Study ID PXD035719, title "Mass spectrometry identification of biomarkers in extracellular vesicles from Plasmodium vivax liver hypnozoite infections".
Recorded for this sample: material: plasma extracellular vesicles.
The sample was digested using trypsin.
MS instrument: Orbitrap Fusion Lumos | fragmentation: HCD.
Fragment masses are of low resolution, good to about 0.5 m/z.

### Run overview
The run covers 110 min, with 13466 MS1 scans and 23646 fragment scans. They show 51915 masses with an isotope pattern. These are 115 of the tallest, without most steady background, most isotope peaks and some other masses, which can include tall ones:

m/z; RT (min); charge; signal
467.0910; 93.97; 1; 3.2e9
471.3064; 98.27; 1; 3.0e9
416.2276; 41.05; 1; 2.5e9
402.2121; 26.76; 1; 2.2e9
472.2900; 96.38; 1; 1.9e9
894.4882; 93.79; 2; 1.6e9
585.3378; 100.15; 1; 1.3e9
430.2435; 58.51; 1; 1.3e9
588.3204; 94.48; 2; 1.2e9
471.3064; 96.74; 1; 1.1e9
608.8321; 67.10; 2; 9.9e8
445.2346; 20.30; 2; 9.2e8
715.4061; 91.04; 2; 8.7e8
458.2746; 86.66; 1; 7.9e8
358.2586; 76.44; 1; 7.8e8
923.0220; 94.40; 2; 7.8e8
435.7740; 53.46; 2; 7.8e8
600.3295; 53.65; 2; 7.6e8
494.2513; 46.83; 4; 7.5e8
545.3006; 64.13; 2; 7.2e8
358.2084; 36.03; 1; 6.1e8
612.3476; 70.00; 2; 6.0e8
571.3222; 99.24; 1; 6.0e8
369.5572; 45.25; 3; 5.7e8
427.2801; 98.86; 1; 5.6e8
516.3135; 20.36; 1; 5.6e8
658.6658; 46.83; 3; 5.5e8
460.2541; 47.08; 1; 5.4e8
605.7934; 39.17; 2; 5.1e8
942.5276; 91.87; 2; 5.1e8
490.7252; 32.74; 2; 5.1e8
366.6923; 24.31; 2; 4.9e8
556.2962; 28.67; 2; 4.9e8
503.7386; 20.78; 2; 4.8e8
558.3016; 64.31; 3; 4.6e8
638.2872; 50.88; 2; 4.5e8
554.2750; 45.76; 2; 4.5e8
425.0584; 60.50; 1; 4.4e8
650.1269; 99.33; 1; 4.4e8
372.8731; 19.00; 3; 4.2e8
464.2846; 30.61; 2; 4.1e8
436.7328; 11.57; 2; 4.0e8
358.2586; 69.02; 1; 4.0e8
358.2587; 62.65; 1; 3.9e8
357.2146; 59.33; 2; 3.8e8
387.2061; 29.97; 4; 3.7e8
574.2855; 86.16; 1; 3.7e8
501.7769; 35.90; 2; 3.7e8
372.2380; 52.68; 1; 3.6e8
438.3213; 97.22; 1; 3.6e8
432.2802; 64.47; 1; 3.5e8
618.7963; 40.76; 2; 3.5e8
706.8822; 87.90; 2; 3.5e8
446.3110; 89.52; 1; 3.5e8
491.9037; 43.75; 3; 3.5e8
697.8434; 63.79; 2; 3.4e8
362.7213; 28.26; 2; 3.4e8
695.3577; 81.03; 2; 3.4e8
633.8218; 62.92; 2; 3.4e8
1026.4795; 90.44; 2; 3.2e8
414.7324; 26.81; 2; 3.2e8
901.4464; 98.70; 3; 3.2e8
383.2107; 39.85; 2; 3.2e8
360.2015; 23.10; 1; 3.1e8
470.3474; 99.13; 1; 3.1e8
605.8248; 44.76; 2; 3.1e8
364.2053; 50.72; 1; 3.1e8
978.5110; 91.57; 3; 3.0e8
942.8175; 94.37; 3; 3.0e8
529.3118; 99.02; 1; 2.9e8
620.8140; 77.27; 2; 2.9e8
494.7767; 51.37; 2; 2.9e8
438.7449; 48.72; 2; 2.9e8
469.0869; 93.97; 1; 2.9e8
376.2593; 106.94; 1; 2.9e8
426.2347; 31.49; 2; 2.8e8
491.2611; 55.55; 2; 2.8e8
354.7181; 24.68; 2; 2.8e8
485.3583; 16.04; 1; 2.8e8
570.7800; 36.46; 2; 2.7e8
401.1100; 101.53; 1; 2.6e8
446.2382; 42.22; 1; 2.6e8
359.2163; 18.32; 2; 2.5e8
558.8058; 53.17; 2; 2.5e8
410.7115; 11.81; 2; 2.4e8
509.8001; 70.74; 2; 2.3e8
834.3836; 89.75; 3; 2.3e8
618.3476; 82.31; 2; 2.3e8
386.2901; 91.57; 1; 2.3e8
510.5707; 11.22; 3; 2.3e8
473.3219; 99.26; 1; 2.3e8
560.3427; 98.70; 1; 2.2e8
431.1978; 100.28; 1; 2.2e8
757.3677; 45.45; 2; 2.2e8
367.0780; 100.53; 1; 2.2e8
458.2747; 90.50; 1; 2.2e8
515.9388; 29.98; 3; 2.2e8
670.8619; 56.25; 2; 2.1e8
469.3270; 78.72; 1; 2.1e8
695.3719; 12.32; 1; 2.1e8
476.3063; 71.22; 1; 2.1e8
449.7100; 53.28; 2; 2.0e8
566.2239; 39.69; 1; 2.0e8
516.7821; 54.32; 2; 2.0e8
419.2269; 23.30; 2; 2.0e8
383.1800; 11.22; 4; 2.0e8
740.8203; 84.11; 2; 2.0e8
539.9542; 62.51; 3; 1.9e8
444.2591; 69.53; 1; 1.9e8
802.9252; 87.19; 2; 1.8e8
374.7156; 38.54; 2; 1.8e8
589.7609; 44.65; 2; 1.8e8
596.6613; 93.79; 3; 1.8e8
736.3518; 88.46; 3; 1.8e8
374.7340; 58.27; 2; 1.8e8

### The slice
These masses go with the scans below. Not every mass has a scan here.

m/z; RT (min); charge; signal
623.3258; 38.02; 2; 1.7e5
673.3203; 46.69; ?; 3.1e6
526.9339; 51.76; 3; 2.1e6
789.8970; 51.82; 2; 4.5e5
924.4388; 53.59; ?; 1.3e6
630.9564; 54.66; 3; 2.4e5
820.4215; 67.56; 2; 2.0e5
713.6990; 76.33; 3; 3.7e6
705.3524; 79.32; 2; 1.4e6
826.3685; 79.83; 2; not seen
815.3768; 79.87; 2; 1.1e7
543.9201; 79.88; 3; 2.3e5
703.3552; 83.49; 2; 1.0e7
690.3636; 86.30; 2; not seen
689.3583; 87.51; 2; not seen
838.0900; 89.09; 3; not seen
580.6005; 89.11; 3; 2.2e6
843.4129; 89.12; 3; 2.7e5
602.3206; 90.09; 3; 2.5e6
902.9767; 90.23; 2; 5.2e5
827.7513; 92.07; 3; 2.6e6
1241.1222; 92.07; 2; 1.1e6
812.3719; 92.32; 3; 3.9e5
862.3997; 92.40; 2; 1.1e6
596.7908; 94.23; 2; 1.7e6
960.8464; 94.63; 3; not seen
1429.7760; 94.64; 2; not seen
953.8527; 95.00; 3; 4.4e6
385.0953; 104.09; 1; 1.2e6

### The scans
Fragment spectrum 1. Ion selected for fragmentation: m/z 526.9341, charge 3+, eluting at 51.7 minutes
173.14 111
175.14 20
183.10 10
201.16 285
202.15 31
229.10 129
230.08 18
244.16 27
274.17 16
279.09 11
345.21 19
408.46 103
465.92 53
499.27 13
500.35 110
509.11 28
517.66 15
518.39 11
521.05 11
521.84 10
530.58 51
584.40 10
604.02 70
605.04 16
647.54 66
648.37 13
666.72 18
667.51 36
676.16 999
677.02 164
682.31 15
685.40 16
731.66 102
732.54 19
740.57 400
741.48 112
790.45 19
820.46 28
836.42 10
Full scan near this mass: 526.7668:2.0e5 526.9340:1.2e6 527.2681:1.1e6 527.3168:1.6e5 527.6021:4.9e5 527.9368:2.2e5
Ion assignments:
y1 175.14
y7^2+ 408.46
y8^2+ 465.92
y9^2+ 530.58
y10^2+ 604.02
y11^2+ 647.54
y12^2+ 676.16
y13^2+ 740.57
b2 229.10
b10-H2O^2+ 509.11
a2 201.16
y13-H2O^2+ or y13-NH3^2+ 731.66
Possible identities:
1. VEGSFEDLTGNRVR	confident, 99%

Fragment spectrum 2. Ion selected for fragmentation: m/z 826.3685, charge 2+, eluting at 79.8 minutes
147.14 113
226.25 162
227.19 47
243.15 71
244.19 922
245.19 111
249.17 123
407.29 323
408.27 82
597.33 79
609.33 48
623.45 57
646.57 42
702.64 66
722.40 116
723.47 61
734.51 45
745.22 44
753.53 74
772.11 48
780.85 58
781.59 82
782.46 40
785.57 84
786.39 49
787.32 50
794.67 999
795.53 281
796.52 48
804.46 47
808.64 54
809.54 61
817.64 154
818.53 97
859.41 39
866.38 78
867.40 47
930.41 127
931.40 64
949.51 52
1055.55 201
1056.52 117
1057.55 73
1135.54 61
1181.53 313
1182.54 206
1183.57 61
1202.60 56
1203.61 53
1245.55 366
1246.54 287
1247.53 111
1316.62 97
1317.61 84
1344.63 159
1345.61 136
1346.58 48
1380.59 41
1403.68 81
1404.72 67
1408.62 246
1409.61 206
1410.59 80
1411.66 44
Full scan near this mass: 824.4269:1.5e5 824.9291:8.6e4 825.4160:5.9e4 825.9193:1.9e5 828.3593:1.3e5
Ion assignments:
y1 147.14
y2 244.19
y3 407.29
y5 609.33
y6 722.40
y7 859.41
y9 1055.55
y10 1202.60
y11 1316.62
y12 1403.68
b2 249.17
b5 597.33
b8 930.41
b11 1245.55
b12 1408.62
y2-H2O 226.25
a12 1380.59
precursor-H2O^2+ 817.64
y3 isotope 408.27
y6 isotope 723.47
b8 isotope 931.40
y9 isotope 1056.52
y10 isotope 1203.61
b11 isotope 1246.54
y11 isotope 1317.61
y12 isotope 1404.72
b12 isotope 1409.61
Possible identities:
1. M[Oxidation]TSNFPVDLSDYPK and a sodium ion in place of a proton (+21.982 Da), position not fixed by the fragments	fairly confident, 90%

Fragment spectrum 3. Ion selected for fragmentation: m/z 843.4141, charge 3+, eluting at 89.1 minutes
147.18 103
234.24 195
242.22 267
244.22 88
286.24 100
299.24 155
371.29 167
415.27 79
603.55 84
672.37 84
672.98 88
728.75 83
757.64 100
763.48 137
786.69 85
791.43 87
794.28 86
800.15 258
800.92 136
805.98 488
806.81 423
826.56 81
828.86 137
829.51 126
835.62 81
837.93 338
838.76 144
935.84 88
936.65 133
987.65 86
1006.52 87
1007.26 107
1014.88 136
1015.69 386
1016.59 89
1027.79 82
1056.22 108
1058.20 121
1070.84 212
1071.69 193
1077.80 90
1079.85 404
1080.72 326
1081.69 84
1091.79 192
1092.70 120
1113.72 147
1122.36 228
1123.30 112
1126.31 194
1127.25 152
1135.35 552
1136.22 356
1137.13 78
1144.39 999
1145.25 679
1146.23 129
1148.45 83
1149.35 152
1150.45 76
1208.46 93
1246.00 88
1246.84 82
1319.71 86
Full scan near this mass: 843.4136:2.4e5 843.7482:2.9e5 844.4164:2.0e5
Ion assignments: no assignments
Possible identities: none found

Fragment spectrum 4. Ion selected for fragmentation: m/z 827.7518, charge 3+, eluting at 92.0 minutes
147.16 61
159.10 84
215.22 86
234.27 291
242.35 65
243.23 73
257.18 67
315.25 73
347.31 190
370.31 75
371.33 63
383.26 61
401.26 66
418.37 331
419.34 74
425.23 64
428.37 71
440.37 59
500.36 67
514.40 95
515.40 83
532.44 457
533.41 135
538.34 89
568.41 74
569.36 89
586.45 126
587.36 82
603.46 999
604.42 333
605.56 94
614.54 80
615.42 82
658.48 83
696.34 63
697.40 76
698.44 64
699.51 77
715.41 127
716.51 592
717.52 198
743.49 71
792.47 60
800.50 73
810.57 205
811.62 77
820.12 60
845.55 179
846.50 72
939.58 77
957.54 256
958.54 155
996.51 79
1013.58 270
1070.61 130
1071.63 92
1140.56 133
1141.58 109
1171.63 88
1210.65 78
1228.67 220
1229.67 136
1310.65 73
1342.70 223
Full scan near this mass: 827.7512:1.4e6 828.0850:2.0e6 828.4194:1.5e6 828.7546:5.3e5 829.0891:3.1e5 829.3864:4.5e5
Ion assignments:
y1 147.16
y2 234.27
y3 347.31
y4 418.37
y5 532.44
y6 603.46
y7 716.51
y8 845.55
y9 996.51
y11 1140.56
y13 1310.65
b2 242.35
b3 371.33
b4 500.36
b6 658.48
b7 715.41
b9 957.54
b10 1070.61
b11 1171.63
b12 1228.67
b15^2+ 743.49
y4-NH3 401.26
y5-H2O 514.40
y7-NH3 699.51
b9-H2O 939.58
b12-H2O 1210.65
a8 800.50
b11^2+ or y6-NH3 586.45
y4 isotope 419.34
y5 isotope 533.41
y6 isotope 604.42
y7 isotope 717.52
y8 isotope 846.50
b9 isotope 958.54
b10 isotope 1071.63
y11 isotope 1141.58
b12 isotope 1229.67
Possible identities:
1. IKEEGTGIELTGIGSC[Trioxidation]EIANALSK	fairly confident, 90%

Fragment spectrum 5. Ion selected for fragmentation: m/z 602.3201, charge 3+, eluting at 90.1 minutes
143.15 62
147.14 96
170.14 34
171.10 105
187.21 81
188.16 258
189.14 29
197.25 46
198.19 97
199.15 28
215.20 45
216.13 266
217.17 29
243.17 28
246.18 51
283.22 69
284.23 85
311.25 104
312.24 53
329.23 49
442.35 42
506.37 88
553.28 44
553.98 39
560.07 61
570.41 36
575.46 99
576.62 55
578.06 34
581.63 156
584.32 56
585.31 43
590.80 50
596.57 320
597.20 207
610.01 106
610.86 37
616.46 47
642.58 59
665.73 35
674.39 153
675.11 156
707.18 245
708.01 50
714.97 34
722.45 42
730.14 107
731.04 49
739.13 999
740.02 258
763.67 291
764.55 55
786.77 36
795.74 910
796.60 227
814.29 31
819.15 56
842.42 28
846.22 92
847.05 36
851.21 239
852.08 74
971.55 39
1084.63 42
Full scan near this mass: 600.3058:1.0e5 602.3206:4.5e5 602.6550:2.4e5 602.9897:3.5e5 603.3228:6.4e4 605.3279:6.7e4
Ion assignments:
y1 147.14
y2 246.18
y4 506.37
y6 722.45
y9^2+ 553.28
y10^2+ 610.01
y11^2+ 674.39
y12^2+ 739.13
y13^2+ 795.74
y14^2+ 846.22
b2 216.13
b3 329.23
b7 814.29
y12-H2O^2+ 730.14
b2-H2O 198.19
a2 188.16
b3-H2O or y5^2+ 311.25
precursor-H2O^3+ 596.57
Possible identities:
1. NTIEELNRLTDM[Oxidation]LVK	confident, 99%

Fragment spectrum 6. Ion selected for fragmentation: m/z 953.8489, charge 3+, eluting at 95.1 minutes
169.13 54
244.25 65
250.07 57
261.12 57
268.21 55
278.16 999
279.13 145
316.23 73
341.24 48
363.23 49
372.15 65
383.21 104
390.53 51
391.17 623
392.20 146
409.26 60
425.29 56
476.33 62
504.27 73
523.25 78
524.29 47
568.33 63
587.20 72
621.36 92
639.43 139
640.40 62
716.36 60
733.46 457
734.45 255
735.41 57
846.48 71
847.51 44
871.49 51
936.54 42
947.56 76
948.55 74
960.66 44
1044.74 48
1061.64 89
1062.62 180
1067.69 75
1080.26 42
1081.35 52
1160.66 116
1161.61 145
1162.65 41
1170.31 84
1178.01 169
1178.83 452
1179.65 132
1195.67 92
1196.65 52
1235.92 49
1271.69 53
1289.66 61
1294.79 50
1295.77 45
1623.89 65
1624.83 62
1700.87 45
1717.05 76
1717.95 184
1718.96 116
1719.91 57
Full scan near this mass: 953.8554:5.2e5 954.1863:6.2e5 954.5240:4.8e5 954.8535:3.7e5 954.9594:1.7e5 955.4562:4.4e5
Ion assignments:
y3 409.26
y4 523.25
y6 733.46
y7 846.48
y8 947.56
y9 1062.62
y10 1161.61
y11 1289.66
y15 1717.95
y22^2+ 1178.83
b2 278.16
b3 391.17
b4 504.27
y2-H2O 244.25
y6-NH3 716.36
y11-H2O 1271.69
b2-NH3 261.12
a2 250.07
a3 363.23
a4 476.33
y6 isotope 734.45
y7 isotope 847.51
y10 isotope 1162.65
y15 isotope 1718.96
Possible identities:
1. YNILPVADGKAPFALQVN[Deamidated]TLPLNFDK	leaning, 65%
2. YNILPVADGKAPFALQVNTLPLN[Deamidated]FDK	doubtful, 25%
Same sequence; the site is what is uncertain.

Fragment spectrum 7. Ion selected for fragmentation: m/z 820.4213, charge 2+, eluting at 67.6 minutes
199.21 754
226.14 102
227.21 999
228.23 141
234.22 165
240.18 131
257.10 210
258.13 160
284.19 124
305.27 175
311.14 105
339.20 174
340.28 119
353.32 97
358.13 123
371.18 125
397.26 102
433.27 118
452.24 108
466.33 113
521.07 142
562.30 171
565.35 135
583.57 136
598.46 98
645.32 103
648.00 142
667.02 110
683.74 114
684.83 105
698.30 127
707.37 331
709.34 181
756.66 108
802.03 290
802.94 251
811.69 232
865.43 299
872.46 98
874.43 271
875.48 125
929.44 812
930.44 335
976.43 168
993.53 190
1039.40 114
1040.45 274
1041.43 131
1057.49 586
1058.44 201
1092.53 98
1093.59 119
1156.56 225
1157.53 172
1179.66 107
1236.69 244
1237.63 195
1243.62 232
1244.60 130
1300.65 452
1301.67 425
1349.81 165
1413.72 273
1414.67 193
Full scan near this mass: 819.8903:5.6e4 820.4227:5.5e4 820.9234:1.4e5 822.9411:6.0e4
Ion assignments:
y2 234.22
y3 305.27
y4 433.27
y5 562.30
y6 709.34
y7 872.46
y8 929.44
y9 1057.49
y10 1156.56
y11 1243.62
y12 1300.65
y13 1413.72
y13^2+ 707.37
b2 227.21
b3 340.28
b4 397.26
y9-NH3 1040.45
b5-H2O 466.33
b6-H2O 565.35
a2 199.21
a11 1179.66
precursor-H2O^2+ 811.69
y8 isotope 930.44
y9-NH3 isotope 1041.43
y9 isotope 1058.44
y10 isotope 1157.53
y11 isotope 1244.60
y12 isotope 1301.67
y13 isotope 1414.67
Possible identities:
1. LLLGSVQGYM[Oxidation]EQASK	confident, 99%

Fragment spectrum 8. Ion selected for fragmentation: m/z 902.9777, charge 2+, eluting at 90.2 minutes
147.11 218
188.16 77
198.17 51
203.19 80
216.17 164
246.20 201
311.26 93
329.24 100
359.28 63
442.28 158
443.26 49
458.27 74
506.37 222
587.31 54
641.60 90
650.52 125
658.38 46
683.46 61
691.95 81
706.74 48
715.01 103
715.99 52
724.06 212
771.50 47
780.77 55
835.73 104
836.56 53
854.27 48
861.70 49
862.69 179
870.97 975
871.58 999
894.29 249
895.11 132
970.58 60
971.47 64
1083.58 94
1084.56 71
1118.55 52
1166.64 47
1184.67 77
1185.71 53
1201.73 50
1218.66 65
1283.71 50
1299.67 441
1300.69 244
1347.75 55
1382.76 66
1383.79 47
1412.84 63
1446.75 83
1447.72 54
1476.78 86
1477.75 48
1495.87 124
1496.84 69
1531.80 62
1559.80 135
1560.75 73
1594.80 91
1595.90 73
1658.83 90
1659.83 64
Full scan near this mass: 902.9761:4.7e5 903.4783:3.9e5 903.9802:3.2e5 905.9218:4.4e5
The same neutral mass as scan 5, in a different charge state and at about the same time. Recurring here: that scan's b2, b3, y1, y2 and y4.
Ion assignments:
y1 147.11
y2 246.20
y3 359.28
y4 506.37
y10 1218.66
y11 1347.75
y12 1476.78
b2 216.17
b3 329.24
b4 458.27
b5 587.31
b8 970.58
b9 1083.58
b10 1184.67
b11 1299.67
b11^2+ 650.52
b12 1446.75
b12^2+ 724.06
b13 1559.80
b14 1658.83
y10-NH3 1201.73
b2-H2O 198.17
b3-H2O 311.26
b6-NH3 683.46
b10-H2O 1166.64
b12-H2O^2+ 715.01
a2 188.16
a13 1531.80
precursor-H2O^2+ 894.29
b9 isotope 1084.56
b10 isotope 1185.71
b11 isotope 1300.69
b12 isotope 1447.72
y12 isotope 1477.75
b13 isotope 1560.75
b14 isotope 1659.83
Possible identities:
1. NTIEELNRLTDM[Oxidation]LVK	confident, 99%

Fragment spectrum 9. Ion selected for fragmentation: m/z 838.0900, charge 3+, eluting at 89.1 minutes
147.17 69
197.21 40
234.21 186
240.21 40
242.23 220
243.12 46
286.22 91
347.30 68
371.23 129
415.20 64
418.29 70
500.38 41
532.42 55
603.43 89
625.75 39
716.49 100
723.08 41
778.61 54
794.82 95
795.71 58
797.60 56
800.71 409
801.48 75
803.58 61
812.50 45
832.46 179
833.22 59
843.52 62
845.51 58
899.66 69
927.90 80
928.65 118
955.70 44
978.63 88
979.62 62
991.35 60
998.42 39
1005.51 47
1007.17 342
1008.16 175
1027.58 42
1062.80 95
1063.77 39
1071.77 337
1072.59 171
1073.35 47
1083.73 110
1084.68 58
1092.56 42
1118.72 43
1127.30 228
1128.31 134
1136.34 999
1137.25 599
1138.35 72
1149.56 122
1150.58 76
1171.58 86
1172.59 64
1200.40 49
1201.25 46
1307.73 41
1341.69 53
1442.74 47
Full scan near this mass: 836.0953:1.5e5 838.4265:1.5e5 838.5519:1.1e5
Ion assignments: no assignments
Possible identities: unidentified

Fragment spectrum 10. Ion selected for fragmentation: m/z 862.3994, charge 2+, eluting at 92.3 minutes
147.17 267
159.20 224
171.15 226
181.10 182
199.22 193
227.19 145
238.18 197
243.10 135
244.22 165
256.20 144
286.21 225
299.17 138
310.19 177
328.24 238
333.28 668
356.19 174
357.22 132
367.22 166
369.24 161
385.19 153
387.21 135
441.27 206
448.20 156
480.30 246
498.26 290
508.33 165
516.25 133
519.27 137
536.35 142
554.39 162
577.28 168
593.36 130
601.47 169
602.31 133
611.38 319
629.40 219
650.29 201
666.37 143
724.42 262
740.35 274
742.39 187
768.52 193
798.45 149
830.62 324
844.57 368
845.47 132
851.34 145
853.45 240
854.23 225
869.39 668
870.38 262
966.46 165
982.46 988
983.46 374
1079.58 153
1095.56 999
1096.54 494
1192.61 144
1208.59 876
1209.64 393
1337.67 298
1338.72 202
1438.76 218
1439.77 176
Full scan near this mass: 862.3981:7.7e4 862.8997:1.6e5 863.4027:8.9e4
Ion assignments:
y1 147.17
y2 333.28
y3 448.20
y4 577.28
y5 740.35
y6 869.39
y7 982.46
y8 1095.56
y9 1208.59
y10 1337.67
y11 1438.76
y12^2+ 768.52
b3 286.21
b4 387.21
b5 516.25
b6 629.40
b7 742.39
y6-H2O 851.34
b2-H2O 171.15
b4-H2O 369.24
b5-H2O 498.26
b6-H2O 611.38
b7-H2O 724.42
b9-H2O 966.46
precursor-H2O^2+ 853.45
W immonium 159.20
y6 isotope 870.38
y7 isotope 983.46
y8 isotope 1096.54
y9 isotope 1209.64
y10 isotope 1338.72
y11 isotope 1439.77
Possible identities:
1. MGPTELLIEM[Dioxidation]EDWK	fairly confident, 90%

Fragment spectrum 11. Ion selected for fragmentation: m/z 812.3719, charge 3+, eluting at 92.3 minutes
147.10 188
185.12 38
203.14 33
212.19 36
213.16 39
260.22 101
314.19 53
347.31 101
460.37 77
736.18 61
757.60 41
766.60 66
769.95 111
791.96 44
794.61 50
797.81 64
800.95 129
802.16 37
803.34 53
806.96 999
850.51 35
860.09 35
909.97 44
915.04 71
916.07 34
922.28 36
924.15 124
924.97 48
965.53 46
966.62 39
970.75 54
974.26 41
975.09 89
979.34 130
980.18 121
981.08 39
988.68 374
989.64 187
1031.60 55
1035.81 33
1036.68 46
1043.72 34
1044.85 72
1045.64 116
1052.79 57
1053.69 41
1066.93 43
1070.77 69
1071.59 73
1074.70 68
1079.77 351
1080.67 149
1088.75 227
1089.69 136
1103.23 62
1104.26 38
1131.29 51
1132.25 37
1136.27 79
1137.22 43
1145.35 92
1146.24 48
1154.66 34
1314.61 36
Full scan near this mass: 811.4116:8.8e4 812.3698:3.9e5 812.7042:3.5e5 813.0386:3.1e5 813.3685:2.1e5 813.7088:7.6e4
Ion assignments:
y1 147.10
y2 260.22
y3 347.31
y4 460.37
y9 1071.59
y19^2+ 1052.79
y20^2+ 1103.23
b14^2+ 766.60
b17^2+ 924.15
b18^2+ 988.68
b20^2+ 1088.75
b21^2+ 1145.35
b2-H2O 213.16
b3-H2O 314.19
b16-H2O^2+ 850.51
b17-H2O^2+ 915.04
b20-H2O^2+ 1079.77
a2 203.14
y18^2+ or b18-H2O^2+ 979.34
Possible identities:
1. ETTFNSLLC[Carbamidomethyl]PSGGEVSEELSLK, carrying a potassium ion in place of a proton (+37.956 Da) at an undetermined site	tentative, 40%

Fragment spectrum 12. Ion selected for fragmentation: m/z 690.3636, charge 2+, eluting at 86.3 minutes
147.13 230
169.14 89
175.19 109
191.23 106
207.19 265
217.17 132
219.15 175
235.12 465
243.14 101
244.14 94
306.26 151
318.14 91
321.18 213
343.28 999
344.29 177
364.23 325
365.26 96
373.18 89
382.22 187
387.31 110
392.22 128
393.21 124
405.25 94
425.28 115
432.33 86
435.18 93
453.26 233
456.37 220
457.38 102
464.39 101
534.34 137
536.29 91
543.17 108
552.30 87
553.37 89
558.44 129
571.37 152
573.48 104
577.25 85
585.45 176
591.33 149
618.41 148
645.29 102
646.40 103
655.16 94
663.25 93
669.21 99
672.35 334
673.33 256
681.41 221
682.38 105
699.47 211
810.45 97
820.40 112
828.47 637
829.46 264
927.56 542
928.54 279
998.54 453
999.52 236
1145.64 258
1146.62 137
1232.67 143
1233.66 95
Ion assignments:
y1 147.13
y3 343.28
y4 456.37
y5 571.37
y6 699.47
y7 828.47
y8 927.56
y8^2+ 464.39
y9 998.54
y10 1145.64
y10^2+ 573.48
y11 1232.67
b2 235.12
b3 382.22
b4 453.26
b5 552.30
y5-H2O 553.37
y7-H2O 810.45
b2-H2O 217.17
b3-H2O 364.23
b4-H2O 435.18
b5-H2O 534.34
a2 207.19
a4 425.28
b3-H2O isotope 365.26
y7 isotope 829.46
y8 isotope 928.54
y9 isotope 999.52
y10 isotope 1146.62
Possible identities:
1. FSFAVEQDIPVK	confident, 99%

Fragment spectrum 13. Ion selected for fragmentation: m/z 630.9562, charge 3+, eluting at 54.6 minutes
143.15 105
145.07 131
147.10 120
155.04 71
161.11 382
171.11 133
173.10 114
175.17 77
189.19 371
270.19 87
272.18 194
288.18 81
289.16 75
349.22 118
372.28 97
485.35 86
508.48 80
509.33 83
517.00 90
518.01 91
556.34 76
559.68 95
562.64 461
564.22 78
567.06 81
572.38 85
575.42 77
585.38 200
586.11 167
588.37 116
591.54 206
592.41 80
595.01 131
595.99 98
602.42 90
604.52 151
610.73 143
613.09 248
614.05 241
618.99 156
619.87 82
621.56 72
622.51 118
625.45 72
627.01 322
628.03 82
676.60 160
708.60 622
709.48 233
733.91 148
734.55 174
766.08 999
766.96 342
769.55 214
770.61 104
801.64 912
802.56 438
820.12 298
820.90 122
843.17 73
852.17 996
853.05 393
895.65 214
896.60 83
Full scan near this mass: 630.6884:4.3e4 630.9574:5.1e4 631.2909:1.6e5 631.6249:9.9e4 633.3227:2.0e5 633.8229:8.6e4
Ion assignments:
y1 147.10
y3 349.22
y3^2+ 175.17
y5 575.42
y5^2+ 288.18
y9^2+ 518.01
y11^2+ 627.01
y12^2+ 708.60
y13^2+ 766.08
y14^2+ 801.64
y15^2+ 852.17
y16^2+ 895.65
b2 189.19
b2-H2O 171.11
b3-H2O 272.18
a2 161.11
Possible identities:
1. TSTADYAM[Oxidation]FRVGPESDK	confident, 99%

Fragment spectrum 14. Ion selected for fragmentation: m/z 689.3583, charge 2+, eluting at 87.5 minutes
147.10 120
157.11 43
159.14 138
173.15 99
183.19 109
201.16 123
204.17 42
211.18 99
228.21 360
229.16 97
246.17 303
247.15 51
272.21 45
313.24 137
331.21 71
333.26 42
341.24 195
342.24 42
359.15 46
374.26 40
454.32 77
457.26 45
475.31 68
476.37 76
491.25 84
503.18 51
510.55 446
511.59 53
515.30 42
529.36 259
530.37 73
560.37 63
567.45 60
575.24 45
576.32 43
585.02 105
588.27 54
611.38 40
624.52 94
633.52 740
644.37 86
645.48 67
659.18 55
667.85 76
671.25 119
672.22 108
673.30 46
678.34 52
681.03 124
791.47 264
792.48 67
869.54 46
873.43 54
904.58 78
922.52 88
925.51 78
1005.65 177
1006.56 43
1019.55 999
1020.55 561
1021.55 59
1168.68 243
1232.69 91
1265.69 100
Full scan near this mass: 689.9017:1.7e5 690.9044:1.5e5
Ion assignments:
y1 147.10
y3 333.26
y5 529.36
y6 644.37
y7 791.47
y8 922.52
y9 1019.55
y9^2+ 510.55
b2 159.14
b4 359.15
y8-H2O 904.58
b4-H2O 341.24
a4 331.21
y2-H2O or b3-H2O 228.21
y2 or b3 246.17
y5 isotope 530.37
y7 isotope 792.48
y9 isotope 1020.55
Possible identities:
1. SASLPMFDPVSVK	confident, 99%

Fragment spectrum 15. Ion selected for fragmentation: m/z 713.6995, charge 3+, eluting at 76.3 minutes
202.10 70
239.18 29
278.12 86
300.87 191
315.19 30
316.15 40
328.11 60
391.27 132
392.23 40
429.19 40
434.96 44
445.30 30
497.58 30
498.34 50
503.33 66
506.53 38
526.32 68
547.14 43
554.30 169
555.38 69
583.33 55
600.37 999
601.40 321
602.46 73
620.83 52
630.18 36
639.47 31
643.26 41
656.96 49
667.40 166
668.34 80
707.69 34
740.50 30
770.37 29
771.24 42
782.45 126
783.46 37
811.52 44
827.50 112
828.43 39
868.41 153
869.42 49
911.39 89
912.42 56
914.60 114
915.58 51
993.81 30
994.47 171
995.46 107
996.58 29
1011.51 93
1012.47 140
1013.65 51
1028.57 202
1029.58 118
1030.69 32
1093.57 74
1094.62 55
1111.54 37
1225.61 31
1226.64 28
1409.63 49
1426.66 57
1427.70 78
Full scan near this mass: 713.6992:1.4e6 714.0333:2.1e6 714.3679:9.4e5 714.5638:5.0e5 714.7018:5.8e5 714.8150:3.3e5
Ion assignments: no assignments
Possible identities: unidentified

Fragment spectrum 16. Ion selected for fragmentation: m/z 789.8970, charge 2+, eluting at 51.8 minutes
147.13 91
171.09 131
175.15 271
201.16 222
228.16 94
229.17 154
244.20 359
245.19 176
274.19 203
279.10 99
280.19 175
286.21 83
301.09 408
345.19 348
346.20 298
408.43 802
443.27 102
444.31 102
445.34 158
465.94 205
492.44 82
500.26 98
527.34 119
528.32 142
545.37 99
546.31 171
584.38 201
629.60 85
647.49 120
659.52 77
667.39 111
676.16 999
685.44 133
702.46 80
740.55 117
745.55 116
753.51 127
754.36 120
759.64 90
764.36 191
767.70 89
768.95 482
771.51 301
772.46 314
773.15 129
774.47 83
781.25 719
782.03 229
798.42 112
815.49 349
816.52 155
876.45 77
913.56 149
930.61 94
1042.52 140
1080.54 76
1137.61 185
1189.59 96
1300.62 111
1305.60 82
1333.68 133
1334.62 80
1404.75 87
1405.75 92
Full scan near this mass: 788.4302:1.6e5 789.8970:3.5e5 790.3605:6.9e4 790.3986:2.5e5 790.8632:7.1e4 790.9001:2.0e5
The same neutral mass as scan 1, in a different charge state and at about the same time. Shared peaks include scan 1's b2, y1, y7^2+, y8^2+, y11^2+, y12^2+ and y13^2+.
Ion assignments:
y1 175.15
y2 274.19
y6 702.46
y7 815.49
y7^2+ 408.43
y8 930.61
y8^2+ 465.94
y11^2+ 647.49
y12^2+ 676.16
y13^2+ 740.55
b2 229.17
b3 286.21
b7 764.36
b12 1305.60
b13 1404.75
y4-NH3 527.34
y5-NH3 584.38
y6-NH3 685.44
y9-NH3 1042.52
y10-NH3 1189.59
y12-NH3 1333.68
a2 201.16
a4 345.19
precursor-H2O^2+ 781.25
y7 isotope 816.52
y12-NH3 isotope 1334.62
b13 isotope 1405.75
Possible identities:
1. VEGSFEDLTGNRVR	confident, 99%

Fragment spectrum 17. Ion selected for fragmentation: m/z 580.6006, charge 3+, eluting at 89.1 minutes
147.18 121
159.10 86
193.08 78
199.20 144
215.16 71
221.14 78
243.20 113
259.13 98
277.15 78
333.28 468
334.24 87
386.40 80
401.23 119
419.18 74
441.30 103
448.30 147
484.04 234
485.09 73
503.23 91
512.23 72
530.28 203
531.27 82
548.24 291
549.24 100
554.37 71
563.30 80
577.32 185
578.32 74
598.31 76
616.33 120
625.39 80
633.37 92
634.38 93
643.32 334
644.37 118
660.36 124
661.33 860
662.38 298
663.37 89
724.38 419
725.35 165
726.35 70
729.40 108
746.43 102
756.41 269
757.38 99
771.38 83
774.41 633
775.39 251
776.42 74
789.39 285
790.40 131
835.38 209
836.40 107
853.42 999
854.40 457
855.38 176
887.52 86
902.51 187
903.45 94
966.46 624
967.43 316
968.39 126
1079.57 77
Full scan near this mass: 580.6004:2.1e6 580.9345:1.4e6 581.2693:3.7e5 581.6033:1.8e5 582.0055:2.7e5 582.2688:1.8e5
Relative to scan 10, the neutral mass is about 16.00 Da heavier. Recurring here: scan 10's y1, y2, y3 and y4.
Ion assignments:
y1 147.18
y2 333.28
y3 448.30
y4 577.32
y5 724.38
y6 853.42
y7 966.46
y7^2+ 484.04
y8 1079.57
b2 221.14
b4 419.18
b5 548.24
b7 774.41
b8 887.52
y6-H2O 835.38
b4-H2O 401.23
b5-H2O 530.28
b6-H2O 643.32
b7-H2O 756.41
a2 193.08
a6 633.37
b6 or y10^2+ 661.33
W immonium 159.10
b5-H2O isotope 531.27
b5 isotope 549.24
y4 isotope 578.32
b6-H2O isotope 644.37
y5 isotope 725.35
b7-H2O isotope 757.38
b7 isotope 775.39
y6 isotope 854.40
y7 isotope 967.43
Possible identities:
1. M[Dioxidation]GPTELLIEM[Oxidation]EDWK	fairly confident, 90%

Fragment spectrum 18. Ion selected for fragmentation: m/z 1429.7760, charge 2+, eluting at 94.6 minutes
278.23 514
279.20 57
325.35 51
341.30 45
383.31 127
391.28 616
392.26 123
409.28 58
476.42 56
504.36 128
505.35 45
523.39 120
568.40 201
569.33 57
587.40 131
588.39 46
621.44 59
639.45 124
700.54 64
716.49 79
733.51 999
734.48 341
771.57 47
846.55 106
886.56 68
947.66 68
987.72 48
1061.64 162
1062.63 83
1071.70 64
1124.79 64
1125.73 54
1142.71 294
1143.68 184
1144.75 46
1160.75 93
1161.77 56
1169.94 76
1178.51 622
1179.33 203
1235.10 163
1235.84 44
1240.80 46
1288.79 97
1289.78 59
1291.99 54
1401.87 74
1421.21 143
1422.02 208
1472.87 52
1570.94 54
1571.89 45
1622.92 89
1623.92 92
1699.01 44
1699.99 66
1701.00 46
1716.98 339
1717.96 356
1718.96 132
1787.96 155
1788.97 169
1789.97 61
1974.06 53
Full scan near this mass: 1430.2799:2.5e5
Ion assignments:
y3 409.28
y4 523.39
y6 733.51
y7 846.55
y8 947.66
y9 1061.64
y10 1160.75
y11 1288.79
y12 1401.87
y13 1472.87
y15 1716.98
y16 1787.96
y22^2+ 1178.51
y23^2+ 1235.10
b2 278.23
b3 391.28
b4 504.36
b6 700.54
b7 771.57
b8 886.56
b10 1071.70
b11 1142.71
b15 1570.94
y6-NH3 716.49
y15-NH3 1699.99
b11-H2O 1124.79
a4 476.42
y6 isotope 734.48
y9 isotope 1062.63
y10 isotope 1161.77
y11 isotope 1289.78
b15 isotope 1571.89
y15-NH3 isotope 1701.00
y15 isotope 1717.96
y16 isotope 1788.97
Possible identities:
1. YNILPVADGKAPFALQVNTLPLNFDK	confident, 99%

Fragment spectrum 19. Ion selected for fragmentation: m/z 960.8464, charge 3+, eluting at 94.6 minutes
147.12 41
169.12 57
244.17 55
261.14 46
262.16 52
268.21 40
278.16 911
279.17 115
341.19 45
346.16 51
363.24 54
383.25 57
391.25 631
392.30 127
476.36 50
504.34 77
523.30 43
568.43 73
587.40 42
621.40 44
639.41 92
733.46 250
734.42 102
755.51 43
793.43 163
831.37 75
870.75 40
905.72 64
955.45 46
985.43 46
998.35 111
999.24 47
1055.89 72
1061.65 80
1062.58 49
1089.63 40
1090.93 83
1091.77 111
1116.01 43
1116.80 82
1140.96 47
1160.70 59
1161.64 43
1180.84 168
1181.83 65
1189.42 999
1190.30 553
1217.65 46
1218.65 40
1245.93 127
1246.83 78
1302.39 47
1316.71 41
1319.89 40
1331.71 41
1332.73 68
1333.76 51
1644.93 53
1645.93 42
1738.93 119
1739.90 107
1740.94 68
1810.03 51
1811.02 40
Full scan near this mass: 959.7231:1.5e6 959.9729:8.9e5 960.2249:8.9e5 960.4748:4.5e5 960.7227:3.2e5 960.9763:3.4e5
Ion assignments: no assignments
Possible identities: unassigned

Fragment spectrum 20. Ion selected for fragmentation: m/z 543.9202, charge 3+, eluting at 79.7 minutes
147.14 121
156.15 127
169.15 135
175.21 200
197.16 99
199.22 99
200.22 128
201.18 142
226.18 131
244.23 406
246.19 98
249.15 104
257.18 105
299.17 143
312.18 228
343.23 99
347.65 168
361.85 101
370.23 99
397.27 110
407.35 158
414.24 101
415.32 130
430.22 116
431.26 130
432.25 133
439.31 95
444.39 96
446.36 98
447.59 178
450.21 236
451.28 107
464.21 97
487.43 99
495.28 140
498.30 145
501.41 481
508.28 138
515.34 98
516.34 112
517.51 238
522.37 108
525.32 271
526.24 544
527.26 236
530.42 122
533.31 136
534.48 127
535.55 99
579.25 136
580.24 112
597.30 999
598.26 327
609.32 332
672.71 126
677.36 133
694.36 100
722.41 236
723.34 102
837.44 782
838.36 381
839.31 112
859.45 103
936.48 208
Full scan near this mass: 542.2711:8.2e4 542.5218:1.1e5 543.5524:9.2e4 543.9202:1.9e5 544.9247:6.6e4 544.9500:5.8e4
Relative to scan 2, this peptide measures about 21.98 Da lighter. Recurring here: scan 2's b2, b5, y1, y2, y3, y5 and y6. Shifted by that mass: that scan's y7 to 837.44.
Ion assignments:
y1 147.14
y2 244.23
y3 407.35
y4 522.37
y5 609.32
y6 722.41
y6^2+ 361.85
y7 837.44
y8 936.48
y9^2+ 517.51
b2 249.15
b4 450.21
b5 597.30
b6 694.36
b7^2+ 397.27
y2-H2O 226.18
b5-H2O 579.25
b5 isotope 598.26
y6 isotope 723.34
y7 isotope 838.36
Possible identities:
1. M[Oxidation]TSNFPVDLSDYPK	confident, 99%

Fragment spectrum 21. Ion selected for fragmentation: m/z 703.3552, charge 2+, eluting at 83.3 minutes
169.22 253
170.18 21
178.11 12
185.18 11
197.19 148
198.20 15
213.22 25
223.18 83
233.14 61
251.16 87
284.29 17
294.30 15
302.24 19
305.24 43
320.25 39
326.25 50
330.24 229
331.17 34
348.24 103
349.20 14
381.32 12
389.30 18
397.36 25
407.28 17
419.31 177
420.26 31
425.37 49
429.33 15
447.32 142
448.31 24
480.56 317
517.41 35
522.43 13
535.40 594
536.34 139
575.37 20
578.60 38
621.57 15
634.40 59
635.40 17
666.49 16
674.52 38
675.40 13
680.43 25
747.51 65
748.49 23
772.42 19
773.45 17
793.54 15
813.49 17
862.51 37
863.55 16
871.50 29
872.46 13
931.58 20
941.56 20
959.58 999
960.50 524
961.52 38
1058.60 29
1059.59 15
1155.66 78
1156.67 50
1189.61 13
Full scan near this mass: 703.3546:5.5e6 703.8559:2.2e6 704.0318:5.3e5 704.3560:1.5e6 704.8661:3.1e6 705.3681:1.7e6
Ion assignments:
y2 294.30
y3 381.32
y5 535.40
y6 634.40
y7 747.51
y8 862.51
y9 959.58
y9^2+ 480.56
y10 1058.60
y11 1155.66
y11^2+ 578.60
b2 251.16
b3 348.24
b4 447.32
b7 772.42
b8 871.50
y5-H2O 517.41
b2-H2O 233.14
b3-H2O 330.24
a2 223.18
a3 320.25
a4 419.31
b4 isotope 448.31
y5 isotope 536.34
y6 isotope 635.40
y7 isotope 748.49
y8 isotope 863.55
b8 isotope 872.46
y9 isotope 960.50
y10 isotope 1059.59
y11 isotope 1156.67
Possible identities:
1. M[Dioxidation]SPVPDLVPGSFK	fairly confident, 90%

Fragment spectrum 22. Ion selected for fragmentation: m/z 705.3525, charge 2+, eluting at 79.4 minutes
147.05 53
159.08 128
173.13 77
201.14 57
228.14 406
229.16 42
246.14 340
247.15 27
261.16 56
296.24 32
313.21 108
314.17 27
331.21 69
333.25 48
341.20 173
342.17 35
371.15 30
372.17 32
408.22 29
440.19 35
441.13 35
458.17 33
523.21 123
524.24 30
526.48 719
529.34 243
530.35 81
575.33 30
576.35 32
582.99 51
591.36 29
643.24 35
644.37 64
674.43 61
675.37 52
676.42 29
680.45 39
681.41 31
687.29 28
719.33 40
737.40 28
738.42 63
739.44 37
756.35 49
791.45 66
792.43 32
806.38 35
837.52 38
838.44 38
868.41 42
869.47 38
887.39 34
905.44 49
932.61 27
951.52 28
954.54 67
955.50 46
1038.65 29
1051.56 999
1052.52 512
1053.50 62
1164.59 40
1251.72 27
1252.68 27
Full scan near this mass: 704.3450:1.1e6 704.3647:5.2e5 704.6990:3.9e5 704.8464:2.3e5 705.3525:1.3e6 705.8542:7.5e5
Relative to scan 14, the neutral mass is about 31.99 Da heavier. The peaks in common include that scan's b2, y1, y3, y5, y6 and y7. Moved by the same mass, divided by the ion's charge: scan 14's y8 to 954.54, y9 to 1051.56, y9^2+ to 526.48.
Ion assignments:
y1 147.05
y3 333.25
y5 529.34
y6 644.37
y7 791.45
y8 954.54
y9 1051.56
y9^2+ 526.48
y11 1251.72
b2 159.08
b4-H2O 341.20
a4 331.21
b3-H2O or y2-H2O 228.14
b3 or y2 246.14
y5 isotope 530.35
y7 isotope 792.43
y8 isotope 955.50
y9 isotope 1052.52
Possible identities:
1. SASLPM[Dioxidation]FDPVSVK	fairly confident, 90%

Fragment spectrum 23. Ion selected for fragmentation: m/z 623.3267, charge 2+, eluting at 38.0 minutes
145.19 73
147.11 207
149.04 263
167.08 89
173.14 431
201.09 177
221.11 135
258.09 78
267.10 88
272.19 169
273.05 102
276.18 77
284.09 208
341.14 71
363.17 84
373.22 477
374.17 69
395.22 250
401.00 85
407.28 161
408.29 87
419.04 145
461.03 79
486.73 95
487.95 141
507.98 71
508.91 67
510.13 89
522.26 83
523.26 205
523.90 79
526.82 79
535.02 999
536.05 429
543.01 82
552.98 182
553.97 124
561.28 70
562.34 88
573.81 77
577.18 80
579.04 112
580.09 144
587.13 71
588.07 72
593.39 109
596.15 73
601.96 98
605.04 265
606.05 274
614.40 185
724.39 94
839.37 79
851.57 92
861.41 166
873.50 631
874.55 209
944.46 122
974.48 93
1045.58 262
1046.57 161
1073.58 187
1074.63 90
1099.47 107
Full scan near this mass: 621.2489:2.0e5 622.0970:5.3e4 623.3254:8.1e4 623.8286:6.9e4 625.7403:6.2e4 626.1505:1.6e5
Ion assignments:
y1 147.11
y2 276.18
y3 373.22
y4 510.13
y6 724.39
y7 861.41
y8 974.48
y8^2+ 487.95
y9 1045.58
y9^2+ 523.26
b2 201.09
b3 272.19
b5 522.26
b8 873.50
b10 1099.47
y2-H2O 258.09
a2 173.14
precursor-H2O^2+ 614.40
y3 isotope 374.17
b8 isotope 874.55
y9 isotope 1046.57
Possible identities:
1. TVAIHTLDPEK and a sodium ion in place of a proton (+21.982 Da), position not fixed by the fragments	fairly confident, 90%

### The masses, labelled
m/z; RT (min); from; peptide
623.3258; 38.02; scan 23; TVAIHTLDPEK plus a sodium ion in place of a proton (+21.982 Da), site not determined
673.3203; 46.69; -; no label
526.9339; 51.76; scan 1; VEGSFEDLTGNRVR
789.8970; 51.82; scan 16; VEGSFEDLTGNRVR
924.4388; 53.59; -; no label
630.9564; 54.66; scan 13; TSTADYAM[Oxidation]FRVGPESDK
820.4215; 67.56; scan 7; LLLGSVQGYM[Oxidation]EQASK
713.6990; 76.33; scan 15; no label
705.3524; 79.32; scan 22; SASLPM[Dioxidation]FDPVSVK
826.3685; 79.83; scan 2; M[Oxidation]TSNFPVDLSDYPK with a sodium ion in place of a proton (+21.982 Da); the site is not settled
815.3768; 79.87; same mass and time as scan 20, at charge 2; M[Oxidation]TSNFPVDLSDYPK
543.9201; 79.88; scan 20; M[Oxidation]TSNFPVDLSDYPK
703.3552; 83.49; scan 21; M[Dioxidation]SPVPDLVPGSFK
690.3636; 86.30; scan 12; FSFAVEQDIPVK
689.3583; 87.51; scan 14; SASLPMFDPVSVK
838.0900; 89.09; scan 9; no label
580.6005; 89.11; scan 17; M[Dioxidation]GPTELLIEM[Oxidation]EDWK
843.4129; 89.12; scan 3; no label
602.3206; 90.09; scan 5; NTIEELNRLTDM[Oxidation]LVK
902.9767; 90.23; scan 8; NTIEELNRLTDM[Oxidation]LVK
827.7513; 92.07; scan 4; IKEEGTGIELTGIGSC[Trioxidation]EIANALSK
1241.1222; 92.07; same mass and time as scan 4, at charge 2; IKEEGTGIELTGIGSC[Trioxidation]EIANALSK
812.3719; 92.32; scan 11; ETTFNSLLC[Carbamidomethyl]PSGGEVSEELSLK and a potassium ion in place of a proton (+37.956 Da), position not fixed by the fragments (only a guess)
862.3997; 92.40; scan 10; MGPTELLIEM[Dioxidation]EDWK
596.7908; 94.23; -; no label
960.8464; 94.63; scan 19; no label
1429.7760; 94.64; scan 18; YNILPVADGKAPFALQVNTLPLNFDK
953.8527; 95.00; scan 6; YNILPVADGKAPFALQVN[Deamidated]TLPLNFDK (site uncertain)
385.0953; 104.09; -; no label